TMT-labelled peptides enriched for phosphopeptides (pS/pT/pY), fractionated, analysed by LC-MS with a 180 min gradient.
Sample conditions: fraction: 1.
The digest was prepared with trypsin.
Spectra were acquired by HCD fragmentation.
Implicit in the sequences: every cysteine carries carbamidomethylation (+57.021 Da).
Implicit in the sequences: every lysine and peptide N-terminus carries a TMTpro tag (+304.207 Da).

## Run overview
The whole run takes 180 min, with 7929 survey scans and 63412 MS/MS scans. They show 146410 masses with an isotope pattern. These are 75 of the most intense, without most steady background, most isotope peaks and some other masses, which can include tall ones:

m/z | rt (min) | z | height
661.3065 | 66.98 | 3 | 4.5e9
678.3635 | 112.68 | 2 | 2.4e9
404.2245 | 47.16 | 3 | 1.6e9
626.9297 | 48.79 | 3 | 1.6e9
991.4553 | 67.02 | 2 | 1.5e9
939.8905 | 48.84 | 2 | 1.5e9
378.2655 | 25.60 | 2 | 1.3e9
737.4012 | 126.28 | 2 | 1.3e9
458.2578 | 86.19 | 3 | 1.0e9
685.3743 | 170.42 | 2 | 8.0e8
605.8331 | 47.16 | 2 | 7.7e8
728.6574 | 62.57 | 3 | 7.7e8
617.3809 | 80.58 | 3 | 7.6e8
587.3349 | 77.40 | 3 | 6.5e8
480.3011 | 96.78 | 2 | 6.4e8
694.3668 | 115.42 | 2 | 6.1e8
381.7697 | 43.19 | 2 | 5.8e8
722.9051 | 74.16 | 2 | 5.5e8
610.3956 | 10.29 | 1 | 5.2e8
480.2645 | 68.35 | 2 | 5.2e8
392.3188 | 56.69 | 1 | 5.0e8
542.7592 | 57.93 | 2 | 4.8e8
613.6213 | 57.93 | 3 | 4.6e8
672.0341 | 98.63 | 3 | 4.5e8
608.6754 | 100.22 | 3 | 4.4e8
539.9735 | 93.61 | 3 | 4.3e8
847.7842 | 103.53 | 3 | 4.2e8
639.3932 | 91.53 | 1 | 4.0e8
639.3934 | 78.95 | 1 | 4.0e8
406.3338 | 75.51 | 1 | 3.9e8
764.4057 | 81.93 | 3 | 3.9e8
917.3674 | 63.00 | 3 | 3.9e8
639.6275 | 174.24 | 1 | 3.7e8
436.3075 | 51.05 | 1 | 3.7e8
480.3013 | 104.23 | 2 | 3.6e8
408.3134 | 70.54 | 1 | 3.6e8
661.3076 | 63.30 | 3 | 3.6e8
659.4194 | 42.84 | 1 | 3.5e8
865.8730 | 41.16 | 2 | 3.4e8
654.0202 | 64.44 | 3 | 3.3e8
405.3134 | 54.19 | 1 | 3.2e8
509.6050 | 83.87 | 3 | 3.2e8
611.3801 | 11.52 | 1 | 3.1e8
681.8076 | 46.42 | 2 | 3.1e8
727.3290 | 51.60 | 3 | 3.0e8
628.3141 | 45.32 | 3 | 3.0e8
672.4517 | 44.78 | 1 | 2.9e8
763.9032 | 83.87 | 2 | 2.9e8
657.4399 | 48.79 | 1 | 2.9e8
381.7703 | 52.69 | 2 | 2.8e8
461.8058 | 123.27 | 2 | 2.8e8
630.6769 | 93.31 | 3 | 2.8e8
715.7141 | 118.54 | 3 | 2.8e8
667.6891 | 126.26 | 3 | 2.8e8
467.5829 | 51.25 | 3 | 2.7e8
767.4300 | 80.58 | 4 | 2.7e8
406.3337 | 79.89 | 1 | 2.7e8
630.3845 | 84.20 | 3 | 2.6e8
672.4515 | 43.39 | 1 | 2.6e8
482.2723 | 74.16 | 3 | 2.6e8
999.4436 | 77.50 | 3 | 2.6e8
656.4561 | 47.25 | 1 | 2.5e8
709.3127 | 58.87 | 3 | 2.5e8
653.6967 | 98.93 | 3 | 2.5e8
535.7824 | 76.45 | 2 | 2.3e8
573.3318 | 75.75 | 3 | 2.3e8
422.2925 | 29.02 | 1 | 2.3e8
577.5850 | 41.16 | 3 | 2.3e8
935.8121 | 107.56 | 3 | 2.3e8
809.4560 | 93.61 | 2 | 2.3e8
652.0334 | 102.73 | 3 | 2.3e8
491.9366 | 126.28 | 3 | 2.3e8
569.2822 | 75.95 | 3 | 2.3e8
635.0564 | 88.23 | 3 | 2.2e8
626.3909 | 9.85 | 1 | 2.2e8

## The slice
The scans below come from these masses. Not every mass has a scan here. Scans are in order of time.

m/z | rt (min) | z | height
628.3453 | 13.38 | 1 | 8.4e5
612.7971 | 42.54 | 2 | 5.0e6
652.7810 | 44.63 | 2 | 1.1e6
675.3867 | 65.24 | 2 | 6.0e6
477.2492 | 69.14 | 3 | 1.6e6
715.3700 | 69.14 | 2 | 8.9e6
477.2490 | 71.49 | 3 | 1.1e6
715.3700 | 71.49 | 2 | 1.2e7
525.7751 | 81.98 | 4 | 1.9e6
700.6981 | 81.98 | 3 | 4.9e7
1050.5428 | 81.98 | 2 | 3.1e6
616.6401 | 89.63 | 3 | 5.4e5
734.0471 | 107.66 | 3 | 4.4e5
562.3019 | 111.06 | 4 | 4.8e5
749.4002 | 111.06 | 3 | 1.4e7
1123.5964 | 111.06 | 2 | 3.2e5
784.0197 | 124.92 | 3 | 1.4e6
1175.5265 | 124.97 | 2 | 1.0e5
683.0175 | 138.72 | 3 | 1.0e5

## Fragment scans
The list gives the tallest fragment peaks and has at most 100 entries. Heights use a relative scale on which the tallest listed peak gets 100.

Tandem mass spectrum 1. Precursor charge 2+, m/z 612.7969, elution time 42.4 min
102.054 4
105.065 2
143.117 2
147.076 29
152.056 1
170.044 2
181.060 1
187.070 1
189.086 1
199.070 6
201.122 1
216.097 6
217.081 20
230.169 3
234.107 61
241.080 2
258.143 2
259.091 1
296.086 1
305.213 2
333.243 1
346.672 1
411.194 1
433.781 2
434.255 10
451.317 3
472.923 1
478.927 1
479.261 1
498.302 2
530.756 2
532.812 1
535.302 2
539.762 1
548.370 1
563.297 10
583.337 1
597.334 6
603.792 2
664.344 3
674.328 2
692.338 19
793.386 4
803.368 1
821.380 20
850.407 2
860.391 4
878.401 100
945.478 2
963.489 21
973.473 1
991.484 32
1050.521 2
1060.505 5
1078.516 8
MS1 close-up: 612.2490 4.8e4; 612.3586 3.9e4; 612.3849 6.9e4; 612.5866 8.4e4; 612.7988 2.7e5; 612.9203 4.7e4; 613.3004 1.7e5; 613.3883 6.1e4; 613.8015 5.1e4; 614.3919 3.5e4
Interpreted peaks:
878.401  b5
234.107  y2
991.484  b6
147.076  y1
963.489  a6
217.081  y2-NH3
821.380  b4
692.338  b3
563.297  b2
434.255  b1
1078.516  b7
216.097  y2-H2O
1060.505  b7-H2O
102.054  immonium E
860.391  b5-H2O
793.386  a4
664.344  a3
603.792  parent-H2O²⁺
674.328  b3-H2O
305.213  intact tag
850.407  a5
535.302  a2
258.143  int GIS
1050.521  a7
241.080  int EE-H2O
187.070  int EG
201.122  int IS
259.091  int EE
973.473  b6-H2O
803.368  b4-H2O
Peptide matches:
1. EEEEGISQ: toss-up, 50%
2. EEEEGLSQ: toss-up, 50%

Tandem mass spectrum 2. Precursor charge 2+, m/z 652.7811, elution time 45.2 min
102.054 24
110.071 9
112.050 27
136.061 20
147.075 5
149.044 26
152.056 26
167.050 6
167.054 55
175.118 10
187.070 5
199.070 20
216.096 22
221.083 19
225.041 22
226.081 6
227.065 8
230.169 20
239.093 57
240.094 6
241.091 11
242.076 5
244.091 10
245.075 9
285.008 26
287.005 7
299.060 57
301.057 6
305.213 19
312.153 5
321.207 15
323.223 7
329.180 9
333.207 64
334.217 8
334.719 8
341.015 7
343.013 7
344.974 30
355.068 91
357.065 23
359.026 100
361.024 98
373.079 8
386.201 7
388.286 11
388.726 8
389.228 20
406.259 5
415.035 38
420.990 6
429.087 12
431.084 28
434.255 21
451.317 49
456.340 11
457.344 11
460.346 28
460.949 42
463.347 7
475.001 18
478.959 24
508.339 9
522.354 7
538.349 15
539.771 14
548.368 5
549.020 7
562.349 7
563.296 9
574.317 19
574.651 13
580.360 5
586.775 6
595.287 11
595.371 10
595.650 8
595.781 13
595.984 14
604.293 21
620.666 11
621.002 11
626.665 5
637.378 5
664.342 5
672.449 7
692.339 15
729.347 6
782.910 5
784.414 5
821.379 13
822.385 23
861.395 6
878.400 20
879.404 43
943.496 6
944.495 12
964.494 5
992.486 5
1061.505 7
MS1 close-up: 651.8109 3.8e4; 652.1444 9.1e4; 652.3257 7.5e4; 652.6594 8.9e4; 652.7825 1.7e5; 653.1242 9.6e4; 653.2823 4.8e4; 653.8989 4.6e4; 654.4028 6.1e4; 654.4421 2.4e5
Interpreted peaks:
102.054  immonium E
216.096  y2-H3PO4
434.255  b1
878.400  b5
305.213  intact tag
692.339  b3
821.379  b4
563.296  b2
329.180  y3-H3PO4
386.201  y4-H3PO4
406.259  a1
664.342  a3
147.075  y1
Peptide matches:
1. EEEEGIS(+79.97)Q: toss-up, 45%
2. EEEEGLS(+79.97)Q: toss-up, 45%

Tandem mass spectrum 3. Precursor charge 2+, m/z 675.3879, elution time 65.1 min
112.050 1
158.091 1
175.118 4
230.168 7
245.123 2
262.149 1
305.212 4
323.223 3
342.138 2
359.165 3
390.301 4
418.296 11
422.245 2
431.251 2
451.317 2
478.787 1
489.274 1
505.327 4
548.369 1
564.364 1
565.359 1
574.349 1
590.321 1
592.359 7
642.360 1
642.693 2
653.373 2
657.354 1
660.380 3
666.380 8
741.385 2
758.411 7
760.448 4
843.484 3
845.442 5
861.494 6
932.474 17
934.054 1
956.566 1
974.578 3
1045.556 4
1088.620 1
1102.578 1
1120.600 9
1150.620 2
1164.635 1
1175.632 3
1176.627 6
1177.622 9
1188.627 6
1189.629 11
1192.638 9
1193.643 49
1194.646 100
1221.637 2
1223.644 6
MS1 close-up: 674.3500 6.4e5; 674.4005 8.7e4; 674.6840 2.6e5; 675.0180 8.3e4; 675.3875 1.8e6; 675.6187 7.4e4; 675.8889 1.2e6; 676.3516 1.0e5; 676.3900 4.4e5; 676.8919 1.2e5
Interpreted peaks:
932.474  y9
418.296  b1
666.380  parent-H2O²⁺
758.411  y7
592.359  b3
861.494  b6
845.442  y8
175.118  y1
390.301  a1
505.327  b2
305.212  intact tag
760.448  b5
843.484  b6-H2O
359.165  y3-NH3
974.578  b7
741.385  y7-NH3
245.123  y2-NH3
1088.620  b8
262.149  y2
574.349  b3-H2O
489.274  y4
956.566  b7-H2O
158.091  y1-NH3
564.364  a3
590.321  y5
Peptide matches:
1. LSSPATLNSR: near certain, 99%

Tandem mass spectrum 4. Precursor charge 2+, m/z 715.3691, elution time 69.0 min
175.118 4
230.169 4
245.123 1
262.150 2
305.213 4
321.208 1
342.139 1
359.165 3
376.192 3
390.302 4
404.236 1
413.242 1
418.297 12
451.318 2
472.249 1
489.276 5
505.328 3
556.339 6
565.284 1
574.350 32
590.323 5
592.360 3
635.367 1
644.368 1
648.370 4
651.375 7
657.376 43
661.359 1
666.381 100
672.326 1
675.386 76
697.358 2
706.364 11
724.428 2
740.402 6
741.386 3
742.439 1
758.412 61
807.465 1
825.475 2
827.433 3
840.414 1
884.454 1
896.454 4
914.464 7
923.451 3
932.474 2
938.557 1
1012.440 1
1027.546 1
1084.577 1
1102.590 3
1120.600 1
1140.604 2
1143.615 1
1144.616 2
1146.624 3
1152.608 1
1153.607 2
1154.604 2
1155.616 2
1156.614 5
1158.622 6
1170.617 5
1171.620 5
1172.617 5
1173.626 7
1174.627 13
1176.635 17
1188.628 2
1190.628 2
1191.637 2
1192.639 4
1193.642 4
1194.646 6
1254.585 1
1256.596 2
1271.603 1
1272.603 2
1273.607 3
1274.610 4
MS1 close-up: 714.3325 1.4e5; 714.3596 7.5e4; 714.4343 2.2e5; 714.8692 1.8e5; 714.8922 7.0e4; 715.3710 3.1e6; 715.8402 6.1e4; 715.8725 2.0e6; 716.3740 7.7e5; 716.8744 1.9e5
Relative to scan 3, the neutral mass is about 79.96 Da heavier. Shared peaks include that scan's b1, b2, y1, y2, y4, y5 and y7. Moved by the same mass: scan 3's b3 to 672.326, b5 to 840.414, y9 to 1012.440.
Interpreted peaks:
666.381  parent-H3PO4²⁺
758.412  y7
574.350  b3-H3PO4
418.297  b1
706.364  parent-H2O²⁺
914.464  y9-H3PO4
740.402  y7-H2O
590.323  y5
489.276  y4
390.302  a1
175.118  y1
305.213  intact tag
505.328  b2
923.451  b6-H2O
741.386  y7-NH3
376.192  y3
827.433  y8-H3PO4
359.165  y3-NH3
262.150  y2
840.414  b5
245.123  y2-NH3
672.326  b3
742.439  b5-H3PO4
661.359  y6
1012.440  y9
472.249  y4-NH3
Peptide matches:
1. LSS(+79.97)PATLNSR: near certain, 99%

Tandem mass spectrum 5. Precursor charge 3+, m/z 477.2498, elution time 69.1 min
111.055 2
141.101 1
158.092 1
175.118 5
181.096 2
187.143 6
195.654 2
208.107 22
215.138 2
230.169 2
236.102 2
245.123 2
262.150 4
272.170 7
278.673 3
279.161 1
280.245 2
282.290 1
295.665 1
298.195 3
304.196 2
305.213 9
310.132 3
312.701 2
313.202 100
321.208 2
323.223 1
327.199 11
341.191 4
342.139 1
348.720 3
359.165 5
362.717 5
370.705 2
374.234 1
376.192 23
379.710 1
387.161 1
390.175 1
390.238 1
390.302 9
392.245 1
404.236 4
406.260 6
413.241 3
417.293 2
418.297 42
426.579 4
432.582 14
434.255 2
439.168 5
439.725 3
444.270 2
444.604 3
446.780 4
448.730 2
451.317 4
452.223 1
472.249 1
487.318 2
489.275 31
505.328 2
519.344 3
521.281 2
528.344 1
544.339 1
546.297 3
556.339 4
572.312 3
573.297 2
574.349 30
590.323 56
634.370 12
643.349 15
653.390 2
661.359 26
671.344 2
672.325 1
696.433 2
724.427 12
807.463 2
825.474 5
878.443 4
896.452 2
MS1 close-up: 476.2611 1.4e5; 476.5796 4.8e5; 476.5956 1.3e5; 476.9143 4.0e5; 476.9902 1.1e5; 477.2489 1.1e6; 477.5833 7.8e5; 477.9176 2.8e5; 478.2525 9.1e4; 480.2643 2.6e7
Same neutral mass as scan 4, at another charge and at about the same time. The peaks in common include that scan's b2, b3, y1, y2, y3, y4, y5 and y6.
Interpreted peaks:
590.323  y5
418.297  b1
489.275  y4
574.349  b3-H3PO4
661.359  y6
376.192  y3
643.349  y6-H2O
305.213  intact tag
390.302  a1
187.143  int TL-CO
359.165  y3-NH3
175.118  y1
262.150  y2
572.312  y5-H2O
487.318  b2-H2O
215.138  int TL
370.705  y7-H2O²⁺
245.123  y2-NH3
505.328  b2
573.297  y5-NH3
672.325  b3
158.092  y1-NH3
379.710  y7²⁺
472.249  y4-NH3
295.665  y5²⁺
Peptide matches:
1. LSS(+79.97)PATLNSR: near certain, 98%

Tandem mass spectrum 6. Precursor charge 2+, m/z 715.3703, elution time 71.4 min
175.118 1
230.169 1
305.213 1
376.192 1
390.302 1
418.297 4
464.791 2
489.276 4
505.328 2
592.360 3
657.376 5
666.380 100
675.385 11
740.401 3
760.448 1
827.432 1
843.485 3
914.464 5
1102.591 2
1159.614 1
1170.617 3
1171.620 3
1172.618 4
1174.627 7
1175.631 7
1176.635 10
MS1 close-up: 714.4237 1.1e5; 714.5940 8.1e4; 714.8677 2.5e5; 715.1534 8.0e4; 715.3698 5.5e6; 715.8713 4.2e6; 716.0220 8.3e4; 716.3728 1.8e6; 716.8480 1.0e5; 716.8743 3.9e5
The same neutral mass as scan 5, in a different charge state, but 2 min later. A modification may sit on another residue here, which would move the fragments between the two sites. Shared peaks include scan 5's b1, b2, y1, y3 and y4.
Interpreted peaks:
666.380  parent-H3PO4²⁺
914.464  y9-H3PO4
489.276  y4
418.297  b1
592.360  b3
843.485  b6-H3PO4
740.401  y7-H3PO4
505.328  b2
827.432  y8-H3PO4
175.118  y1
376.192  y3
390.302  a1
760.448  b5
305.213  intact tag
Peptide matches:
1. LSSPAT(+79.97)LNSR: near certain, 98%

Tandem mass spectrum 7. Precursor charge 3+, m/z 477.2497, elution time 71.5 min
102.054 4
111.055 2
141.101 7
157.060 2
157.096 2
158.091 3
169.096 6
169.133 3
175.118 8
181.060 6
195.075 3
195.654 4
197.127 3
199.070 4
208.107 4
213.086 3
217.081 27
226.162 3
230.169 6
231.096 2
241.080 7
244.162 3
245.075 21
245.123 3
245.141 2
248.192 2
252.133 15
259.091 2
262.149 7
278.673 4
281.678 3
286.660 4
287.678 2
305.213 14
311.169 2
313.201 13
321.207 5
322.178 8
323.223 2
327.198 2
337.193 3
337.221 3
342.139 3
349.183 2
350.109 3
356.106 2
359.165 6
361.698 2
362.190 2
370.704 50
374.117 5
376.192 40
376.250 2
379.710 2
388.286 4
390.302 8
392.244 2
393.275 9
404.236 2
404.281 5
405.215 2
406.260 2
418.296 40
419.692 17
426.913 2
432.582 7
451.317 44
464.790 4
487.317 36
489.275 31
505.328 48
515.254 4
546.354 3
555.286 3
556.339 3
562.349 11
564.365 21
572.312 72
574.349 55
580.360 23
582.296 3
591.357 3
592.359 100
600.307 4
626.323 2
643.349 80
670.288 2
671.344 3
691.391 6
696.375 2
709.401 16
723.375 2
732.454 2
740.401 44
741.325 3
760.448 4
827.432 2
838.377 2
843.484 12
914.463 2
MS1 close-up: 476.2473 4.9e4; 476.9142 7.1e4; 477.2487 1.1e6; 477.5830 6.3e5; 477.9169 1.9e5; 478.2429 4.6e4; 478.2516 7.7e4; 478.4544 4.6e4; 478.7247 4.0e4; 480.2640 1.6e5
Same precursor as scan 5, but 2 min later. A modification may sit on another residue here, which would move the fragments between the two sites. The peaks in common include that scan's b1, b2, y1, y2, y3 and y4.
Interpreted peaks:
592.359  b3
643.349  y6-H3PO4
572.312  y5-H3PO4
574.349  b3-H2O
370.704  y7-H3PO4²⁺
505.328  b2
740.401  y7-H3PO4
376.192  y3
418.296  b1
487.317  b2-H2O
489.275  y4
564.365  a3
419.692  y7²⁺
305.213  intact tag
843.484  b6-H3PO4
322.178  y6-H3PO4²⁺
175.118  y1
390.302  a1
141.101  int PA-CO
262.149  y2
359.165  y3-NH3
169.096  int PA
760.448  b5
286.660  y5-H3PO4²⁺
741.325  y6
350.109  int PAT(+79.97)
158.091  y1-NH3
245.123  y2-NH3
670.288  y5
827.432  y8-H3PO4
732.454  a5
838.377  y7
914.463  y9-H3PO4
245.141  y4²⁺
Peptide matches:
1. LSSPAT(+79.97)LNSR: near certain, 99%

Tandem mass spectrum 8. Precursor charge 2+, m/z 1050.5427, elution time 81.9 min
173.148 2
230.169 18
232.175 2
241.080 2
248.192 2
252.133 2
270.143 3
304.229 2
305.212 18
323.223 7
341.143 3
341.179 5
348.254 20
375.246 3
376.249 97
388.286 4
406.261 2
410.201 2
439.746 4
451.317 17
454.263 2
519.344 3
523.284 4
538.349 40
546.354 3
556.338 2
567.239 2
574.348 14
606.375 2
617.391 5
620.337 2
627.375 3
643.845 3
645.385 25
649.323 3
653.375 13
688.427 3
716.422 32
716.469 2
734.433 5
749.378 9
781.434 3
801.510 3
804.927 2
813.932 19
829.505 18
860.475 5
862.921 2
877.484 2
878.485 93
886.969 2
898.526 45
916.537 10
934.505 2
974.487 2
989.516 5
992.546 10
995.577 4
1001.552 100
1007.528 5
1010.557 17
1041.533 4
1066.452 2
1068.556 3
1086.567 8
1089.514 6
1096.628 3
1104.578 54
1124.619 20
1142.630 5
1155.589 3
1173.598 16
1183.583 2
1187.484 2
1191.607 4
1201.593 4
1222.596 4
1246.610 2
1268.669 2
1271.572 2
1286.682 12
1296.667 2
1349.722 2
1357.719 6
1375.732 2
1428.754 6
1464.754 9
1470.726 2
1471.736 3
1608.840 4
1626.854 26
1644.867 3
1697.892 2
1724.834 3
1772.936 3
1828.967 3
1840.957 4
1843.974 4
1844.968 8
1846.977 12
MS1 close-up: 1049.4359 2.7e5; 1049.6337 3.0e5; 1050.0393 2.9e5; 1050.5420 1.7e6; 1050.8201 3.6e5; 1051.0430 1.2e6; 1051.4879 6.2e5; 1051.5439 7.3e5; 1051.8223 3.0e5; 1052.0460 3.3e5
Interpreted peaks:
1001.552  parent-H3PO4²⁺
376.249  b1
878.485  y5
1104.578  y7
898.526  b7-H3PO4
538.349  y2
716.422  b5
1626.854  y13-H3PO4
645.385  b4
348.254  a1
1124.619  b9-H3PO4
813.932  y13-H3PO4²⁺
829.505  b6
305.212  intact tag
451.317  y1
1173.598  y8-H3PO4
574.348  b3
653.375  y3
1286.682  y9-H3PO4
1464.754  b12-H3PO4
1086.567  y7-H2O
1357.719  y10-H3PO4
1428.754  y11-H3PO4
341.179  int PTAA
989.516  y6-H2O
860.475  y5-H2O
617.391  a4
1007.528  y6
1222.596  b9
995.577  b8-H3PO4
1041.533  parent-H2O²⁺
801.510  a6
688.427  a5
781.434  y4
341.143  int PQD
643.845  y9-H3PO4²⁺
627.375  b4-H2O
546.354  a3
270.143  int PTA
1724.834  y13
1271.572  y8
1349.722  b11-H3PO4
252.133  int PTA-H2O
862.921  y13²⁺
454.263  int PTAAL
567.239  int PEPQD
556.338  b3-H2O
Peptide matches:
1. APTAALS(+79.97)PEPQDSK: near certain, 99%

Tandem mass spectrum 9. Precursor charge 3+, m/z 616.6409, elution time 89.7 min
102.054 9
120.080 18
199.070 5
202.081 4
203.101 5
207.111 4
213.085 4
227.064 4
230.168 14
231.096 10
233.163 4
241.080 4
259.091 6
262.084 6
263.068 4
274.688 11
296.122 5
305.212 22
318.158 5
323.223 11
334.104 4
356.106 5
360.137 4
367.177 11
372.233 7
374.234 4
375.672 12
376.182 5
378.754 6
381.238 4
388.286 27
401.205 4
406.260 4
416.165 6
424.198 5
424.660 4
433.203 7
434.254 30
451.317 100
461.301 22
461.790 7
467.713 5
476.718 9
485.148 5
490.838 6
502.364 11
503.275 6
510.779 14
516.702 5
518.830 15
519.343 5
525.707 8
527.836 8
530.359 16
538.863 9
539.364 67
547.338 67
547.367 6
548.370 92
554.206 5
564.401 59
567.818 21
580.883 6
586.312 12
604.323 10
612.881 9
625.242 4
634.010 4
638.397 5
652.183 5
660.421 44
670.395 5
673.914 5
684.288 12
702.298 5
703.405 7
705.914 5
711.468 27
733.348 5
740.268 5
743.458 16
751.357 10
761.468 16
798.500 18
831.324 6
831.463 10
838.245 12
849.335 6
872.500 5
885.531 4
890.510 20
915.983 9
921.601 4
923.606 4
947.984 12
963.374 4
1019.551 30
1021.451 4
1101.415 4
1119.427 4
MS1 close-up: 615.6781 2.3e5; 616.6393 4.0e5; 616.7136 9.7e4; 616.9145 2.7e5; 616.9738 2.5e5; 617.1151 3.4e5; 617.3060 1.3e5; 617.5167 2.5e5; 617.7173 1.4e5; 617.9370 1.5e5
Interpreted peaks:
451.317  y1
564.401  y2
711.468  y3
305.212  intact tag
120.080  immonium F
798.500  y4
684.288  b3-H2O
751.357  b4-H3PO4
604.323  b3-H3PO4
102.054  immonium E
831.324  b4-H2O
849.335  b4
503.275  b2-H3PO4
702.298  b3
963.374  b5
1119.427  b7-H2O
885.531  y5
Peptide matches:
1. S(+79.97)ETM(+15.99)NSSFLK: very likely, 95%

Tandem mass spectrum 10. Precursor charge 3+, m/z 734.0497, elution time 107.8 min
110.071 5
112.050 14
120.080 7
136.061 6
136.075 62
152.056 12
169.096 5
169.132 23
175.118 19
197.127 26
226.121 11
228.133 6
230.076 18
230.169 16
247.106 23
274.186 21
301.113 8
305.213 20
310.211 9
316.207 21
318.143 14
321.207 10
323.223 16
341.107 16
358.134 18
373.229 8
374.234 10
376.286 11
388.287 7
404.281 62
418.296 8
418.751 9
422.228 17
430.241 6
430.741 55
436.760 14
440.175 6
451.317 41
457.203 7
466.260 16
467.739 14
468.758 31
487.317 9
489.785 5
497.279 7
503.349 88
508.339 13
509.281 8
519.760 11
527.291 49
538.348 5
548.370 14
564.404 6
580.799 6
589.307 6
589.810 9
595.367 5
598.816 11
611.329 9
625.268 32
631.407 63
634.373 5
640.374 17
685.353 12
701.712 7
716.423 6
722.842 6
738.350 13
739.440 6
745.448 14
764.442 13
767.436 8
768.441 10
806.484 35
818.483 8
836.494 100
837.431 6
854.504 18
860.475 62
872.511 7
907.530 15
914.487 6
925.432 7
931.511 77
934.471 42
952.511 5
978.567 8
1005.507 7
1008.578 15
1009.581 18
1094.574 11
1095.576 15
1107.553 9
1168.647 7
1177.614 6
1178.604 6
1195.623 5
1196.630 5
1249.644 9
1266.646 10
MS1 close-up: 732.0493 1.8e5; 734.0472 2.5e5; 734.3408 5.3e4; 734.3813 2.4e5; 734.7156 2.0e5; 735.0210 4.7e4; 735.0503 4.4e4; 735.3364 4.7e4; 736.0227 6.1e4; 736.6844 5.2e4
Interpreted peaks:
836.494  y8-H3PO4
503.349  b2
931.511  b6
631.407  b3
860.475  b5
136.075  immonium Y
404.281  b1
527.291  y5-H3PO4
934.471  y8
625.268  y5
197.127  int PV
169.132  int PV-CO
274.186  y2
305.213  intact tag
175.118  y1
358.134  int QND
230.076  int ND
1009.581  y10-H3PO4 isotope
640.374  y6-H3PO4
907.530  y9-H3PO4
1008.578  y10-H3PO4
1095.576  b7 isotope
467.739  y8²⁺
745.448  b4
738.350  y6
1094.574  b7
376.286  a1
418.751  y8-H3PO4²⁺
310.211  int PVL
301.113  int NDA
457.203  int VQND
1005.507  y9
914.487  b6-NH3
1178.604  b8-NH3
430.241  y4-H3PO4
228.133  int VQ
1177.614  b8-H2O
739.440  y7-H3PO4
1196.630  b8 isotope
169.096  int AP
1195.623  b8
Peptide matches:
1. VVQNDAYTAPVLPSS(+79.97)VR: likely, 70%
2. VVQNDAYTAPVLPS(+79.97)SVR: long shot, 30%

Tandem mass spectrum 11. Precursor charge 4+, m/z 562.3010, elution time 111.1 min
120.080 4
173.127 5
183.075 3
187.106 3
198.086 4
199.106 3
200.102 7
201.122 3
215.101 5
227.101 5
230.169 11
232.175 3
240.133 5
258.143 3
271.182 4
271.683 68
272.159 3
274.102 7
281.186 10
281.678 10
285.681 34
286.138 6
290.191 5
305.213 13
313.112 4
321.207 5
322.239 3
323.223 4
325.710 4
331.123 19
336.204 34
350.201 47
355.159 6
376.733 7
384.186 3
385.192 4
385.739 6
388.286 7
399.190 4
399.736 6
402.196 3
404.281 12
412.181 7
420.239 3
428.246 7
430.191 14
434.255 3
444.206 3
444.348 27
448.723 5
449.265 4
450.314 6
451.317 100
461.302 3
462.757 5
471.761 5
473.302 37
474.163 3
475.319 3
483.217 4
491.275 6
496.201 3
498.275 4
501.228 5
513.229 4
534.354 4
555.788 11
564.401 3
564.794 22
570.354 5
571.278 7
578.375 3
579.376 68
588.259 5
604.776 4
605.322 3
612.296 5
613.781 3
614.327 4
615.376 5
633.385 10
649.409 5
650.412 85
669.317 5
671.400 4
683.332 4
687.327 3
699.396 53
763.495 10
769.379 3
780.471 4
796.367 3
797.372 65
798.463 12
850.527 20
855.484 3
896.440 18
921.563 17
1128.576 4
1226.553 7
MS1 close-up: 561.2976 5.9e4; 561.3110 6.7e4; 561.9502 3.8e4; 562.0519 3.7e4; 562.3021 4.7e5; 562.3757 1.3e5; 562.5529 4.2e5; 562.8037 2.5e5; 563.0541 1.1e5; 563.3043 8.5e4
Interpreted peaks:
451.317  y1
650.412  y3
579.376  y2
797.372  b4
699.396  b4-H3PO4
473.302  b2-H3PO4
850.527  y5
331.123  int GSAD
896.440  b5
921.563  y6
305.213  intact tag
798.463  b5-H3PO4
404.281  b1
763.495  y4
281.678  y2-NH3²⁺
633.385  y3-NH3
274.102  int SAD
571.278  b2
1226.553  b9
200.102  int AQ
286.138  int EVG
570.354  b3-H3PO4
173.127  int SI-CO
290.191  y2²⁺
215.101  int DV
227.101  int PE
240.133  int VAS-H2O
1128.576  b9-H3PO4
325.710  y3²⁺
855.484  b6-H3PO4
272.159  int ASI
201.122  int SI
187.106  int DV-CO
199.106  int PE-CO
769.379  a4
258.143  int VAS
Peptide matches:
1. VS(+79.97)PEVGSADVASIAQK: near certain, 99%

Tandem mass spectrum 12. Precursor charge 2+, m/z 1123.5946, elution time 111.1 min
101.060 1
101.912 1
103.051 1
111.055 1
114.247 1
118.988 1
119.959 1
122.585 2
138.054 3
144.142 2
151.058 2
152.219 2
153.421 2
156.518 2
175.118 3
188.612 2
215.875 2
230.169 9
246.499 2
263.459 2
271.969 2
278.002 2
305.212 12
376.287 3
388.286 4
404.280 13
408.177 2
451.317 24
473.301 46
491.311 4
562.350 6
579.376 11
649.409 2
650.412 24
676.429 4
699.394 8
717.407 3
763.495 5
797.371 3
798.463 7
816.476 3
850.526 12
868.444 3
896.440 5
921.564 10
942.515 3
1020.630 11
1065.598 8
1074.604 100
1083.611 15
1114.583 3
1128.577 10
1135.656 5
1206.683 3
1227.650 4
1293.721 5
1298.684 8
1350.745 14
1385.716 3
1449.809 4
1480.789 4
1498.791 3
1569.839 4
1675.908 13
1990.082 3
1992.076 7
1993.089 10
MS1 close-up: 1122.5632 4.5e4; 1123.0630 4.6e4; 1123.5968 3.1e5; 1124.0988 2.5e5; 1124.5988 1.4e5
The same neutral mass as scan 11, at another charge and at about the same time. The peaks in common include scan 11's b4, b5, y1, y2, y3, y4, y5 and y6.
Interpreted peaks:
1074.604  parent-H3PO4²⁺
473.301  b2-H3PO4
650.412  y3
451.317  y1
1350.745  y11
1675.908  y14
404.280  b1
305.212  intact tag
850.526  y5
1020.630  y7
579.376  y2
1128.577  b9-H3PO4
921.564  y6
699.394  b4-H3PO4
1298.684  b11-H3PO4
798.463  b5-H3PO4
562.350  y2-NH3
763.495  y4
1135.656  y8
1293.721  y10
896.440  b5
1449.809  y12
1569.839  b14-H3PO4
1227.650  b10-H3PO4
376.287  a1
942.515  b7-H3PO4
1385.716  b12-H3PO4
797.371  b4
868.444  a5
1498.791  b13-H3PO4
1114.583  parent-H2O²⁺
1206.683  y9
Peptide matches:
1. VS(+79.97)PEVGSADVASIAQK: near certain, 99%

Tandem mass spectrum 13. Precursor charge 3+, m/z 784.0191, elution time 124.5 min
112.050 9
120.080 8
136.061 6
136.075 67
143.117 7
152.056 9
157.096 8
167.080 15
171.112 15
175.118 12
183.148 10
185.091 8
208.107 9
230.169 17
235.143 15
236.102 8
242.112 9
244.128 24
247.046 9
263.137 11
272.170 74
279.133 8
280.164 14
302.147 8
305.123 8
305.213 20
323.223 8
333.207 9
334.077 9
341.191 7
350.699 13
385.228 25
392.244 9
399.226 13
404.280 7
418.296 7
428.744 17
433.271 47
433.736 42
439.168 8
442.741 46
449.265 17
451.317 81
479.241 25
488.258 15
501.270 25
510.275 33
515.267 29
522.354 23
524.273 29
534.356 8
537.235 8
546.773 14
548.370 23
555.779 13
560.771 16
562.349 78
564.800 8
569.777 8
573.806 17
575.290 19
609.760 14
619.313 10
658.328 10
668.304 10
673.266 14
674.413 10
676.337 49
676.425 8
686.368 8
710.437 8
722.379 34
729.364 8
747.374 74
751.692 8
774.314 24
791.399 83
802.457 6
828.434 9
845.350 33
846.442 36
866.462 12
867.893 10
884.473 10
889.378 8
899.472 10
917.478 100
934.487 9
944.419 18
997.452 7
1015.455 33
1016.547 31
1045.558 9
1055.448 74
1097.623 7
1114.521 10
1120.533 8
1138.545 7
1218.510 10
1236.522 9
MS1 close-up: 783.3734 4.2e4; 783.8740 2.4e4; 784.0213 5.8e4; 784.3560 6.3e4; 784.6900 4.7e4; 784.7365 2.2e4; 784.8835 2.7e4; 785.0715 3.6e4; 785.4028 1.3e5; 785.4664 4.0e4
Interpreted peaks:
917.478  y9-H3PO4
791.399  b5-H3PO4
562.349  b3
272.170  y2
1055.448  b7-H2O
747.374  y7-H3PO4
136.075  immonium Y
676.337  y6-H3PO4
846.442  y8-H3PO4
722.379  b4
1015.455  y9
845.350  y7
1016.547  y10-H3PO4
774.314  y6
305.213  intact tag
575.290  y5-H3PO4
944.419  y8
449.265  b2
171.112  int GL
167.080  int PS-H2O
235.143  int YV-CO
488.258  y4-H3PO4
673.266  y5
175.118  y1
263.137  int YV
1218.510  b8-H2O
1114.521  y10
392.244  b1
1236.522  b8
120.080  immonium F
534.356  a3
439.168  y3
889.378  b5
185.091  int PS
157.096  int PS-CO
997.452  y9-H2O
143.117  int GL-CO
1138.545  b8-H3PO4
341.191  y3-H3PO4
Peptide matches:
1. SGLCS(+79.97)PSYVAVATSFS(+79.97)PR: near certain, 99%

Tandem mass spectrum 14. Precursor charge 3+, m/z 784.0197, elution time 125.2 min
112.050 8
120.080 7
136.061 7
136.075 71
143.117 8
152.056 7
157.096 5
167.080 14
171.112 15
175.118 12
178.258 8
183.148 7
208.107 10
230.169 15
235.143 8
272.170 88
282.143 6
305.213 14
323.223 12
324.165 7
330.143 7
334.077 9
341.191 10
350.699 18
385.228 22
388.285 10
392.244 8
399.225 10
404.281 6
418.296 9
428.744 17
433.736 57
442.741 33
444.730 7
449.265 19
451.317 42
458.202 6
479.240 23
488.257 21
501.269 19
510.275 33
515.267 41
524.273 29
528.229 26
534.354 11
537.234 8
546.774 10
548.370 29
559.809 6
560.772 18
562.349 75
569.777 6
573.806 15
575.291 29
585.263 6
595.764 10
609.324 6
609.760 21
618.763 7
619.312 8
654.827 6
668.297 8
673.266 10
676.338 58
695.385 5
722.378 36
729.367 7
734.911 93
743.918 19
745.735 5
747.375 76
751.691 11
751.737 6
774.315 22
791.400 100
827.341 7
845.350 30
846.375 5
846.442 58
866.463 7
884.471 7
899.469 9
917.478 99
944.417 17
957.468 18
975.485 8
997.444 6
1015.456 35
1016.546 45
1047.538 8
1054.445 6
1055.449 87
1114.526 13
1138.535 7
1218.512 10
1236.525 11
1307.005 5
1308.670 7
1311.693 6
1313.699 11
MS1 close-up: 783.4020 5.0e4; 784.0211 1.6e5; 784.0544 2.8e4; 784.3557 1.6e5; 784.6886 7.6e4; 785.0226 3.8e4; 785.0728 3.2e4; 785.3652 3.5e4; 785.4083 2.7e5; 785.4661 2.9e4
The same precursor as scan 13. Shared peaks include that scan's y1, y2, y5, y6, y7, y8, y9 and y10.
Interpreted peaks:
791.400  b5-H3PO4
917.478  y9-H3PO4
272.170  y2
1055.449  b7-H2O
747.375  y7-H3PO4
562.349  b3
136.075  immonium Y
676.338  y6-H3PO4
846.442  y8-H3PO4
1016.546  y10-H3PO4
722.378  b4
1015.456  y9
845.350  y7
575.291  y5-H3PO4
774.315  y6
488.257  y4-H3PO4
449.265  b2
944.417  y8
171.112  int GL
305.213  intact tag
1114.526  y10
175.118  y1
534.354  a3
1236.525  b8
1218.512  b8-H2O
673.266  y5
341.191  y3-H3PO4
143.117  int GL-CO
392.244  b1
975.485  b7-H3PO4
120.080  immonium F
827.341  y7-H2O
1138.535  b8-H3PO4
997.444  y9-H2O
Peptide matches:
1. SGLCS(+79.97)PSYVAVATSFS(+79.97)PR: near certain, 99%

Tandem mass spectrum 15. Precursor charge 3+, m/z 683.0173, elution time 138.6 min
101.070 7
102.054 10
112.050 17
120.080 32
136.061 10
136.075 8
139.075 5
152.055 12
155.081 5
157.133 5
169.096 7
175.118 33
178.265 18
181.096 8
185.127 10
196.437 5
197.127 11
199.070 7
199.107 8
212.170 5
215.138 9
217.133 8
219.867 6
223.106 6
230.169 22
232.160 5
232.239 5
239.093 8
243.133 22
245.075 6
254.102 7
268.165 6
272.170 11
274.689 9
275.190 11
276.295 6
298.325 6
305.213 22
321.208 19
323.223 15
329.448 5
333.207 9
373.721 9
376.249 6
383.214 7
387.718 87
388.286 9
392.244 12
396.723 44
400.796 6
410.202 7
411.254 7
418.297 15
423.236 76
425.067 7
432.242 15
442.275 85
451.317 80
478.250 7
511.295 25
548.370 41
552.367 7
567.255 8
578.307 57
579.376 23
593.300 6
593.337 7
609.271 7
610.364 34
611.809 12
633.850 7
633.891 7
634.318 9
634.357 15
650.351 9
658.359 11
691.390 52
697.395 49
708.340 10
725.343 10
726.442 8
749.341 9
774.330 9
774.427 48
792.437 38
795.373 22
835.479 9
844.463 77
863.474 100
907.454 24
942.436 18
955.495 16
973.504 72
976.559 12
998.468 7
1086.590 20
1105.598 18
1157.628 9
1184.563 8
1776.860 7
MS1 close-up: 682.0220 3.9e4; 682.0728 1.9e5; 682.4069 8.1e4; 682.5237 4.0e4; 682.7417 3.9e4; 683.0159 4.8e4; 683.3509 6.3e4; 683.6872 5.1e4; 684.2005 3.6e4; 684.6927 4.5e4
Interpreted peaks:
863.474  b6
442.275  y4
844.463  y8-H3PO4
973.504  y9-H3PO4
578.307  b3
691.390  b4
697.395  y7-H3PO4
774.427  b5-H2O
792.437  b5
610.364  y6-H3PO4
175.118  y1
120.080  immonium F
511.295  y5-H3PO4
243.133  int EL
795.373  y7
305.213  intact tag
1086.590  y10-H3PO4
942.436  y8
1105.598  b8
392.244  b1
976.559  b7
197.127  int LT-H2O
102.054  immonium E
708.340  y6
185.127  int AL
215.138  int LT
835.479  a6
1157.628  y11-H3PO4
650.351  parent-H3PO4³⁺
1184.563  y10
609.271  y5
268.165  int PGL
155.081  int PG
157.133  int AL-CO
Peptide matches:
1. SGELTALEFSVS(+79.97)PGLR: near certain, 99%

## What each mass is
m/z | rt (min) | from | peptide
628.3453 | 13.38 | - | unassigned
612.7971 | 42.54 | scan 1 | EEEEGISQ (I or L uncertain)
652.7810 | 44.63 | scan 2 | EEEEGIS(+79.97)Q (I or L uncertain)
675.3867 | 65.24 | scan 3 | LSSPATLNSR
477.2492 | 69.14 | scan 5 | LSS(+79.97)PATLNSR
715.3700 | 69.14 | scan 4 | LSS(+79.97)PATLNSR
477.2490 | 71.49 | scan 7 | LSSPAT(+79.97)LNSR
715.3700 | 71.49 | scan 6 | LSSPAT(+79.97)LNSR
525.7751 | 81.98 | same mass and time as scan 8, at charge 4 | APTAALS(+79.97)PEPQDSK
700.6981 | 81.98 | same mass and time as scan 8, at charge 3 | APTAALS(+79.97)PEPQDSK
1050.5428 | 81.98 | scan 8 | APTAALS(+79.97)PEPQDSK
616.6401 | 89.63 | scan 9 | S(+79.97)ETM(+15.99)NSSFLK
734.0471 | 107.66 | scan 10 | VVQNDAYTAPVLPSS(+79.97)VR (site uncertain)
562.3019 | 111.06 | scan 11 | VS(+79.97)PEVGSADVASIAQK
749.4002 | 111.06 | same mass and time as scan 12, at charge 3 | VS(+79.97)PEVGSADVASIAQK
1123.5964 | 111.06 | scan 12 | VS(+79.97)PEVGSADVASIAQK
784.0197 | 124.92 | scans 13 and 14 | SGLCS(+79.97)PSYVAVATSFS(+79.97)PR
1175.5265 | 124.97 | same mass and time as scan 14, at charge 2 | SGLCS(+79.97)PSYVAVATSFS(+79.97)PR
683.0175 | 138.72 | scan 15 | SGELTALEFSVS(+79.97)PGLR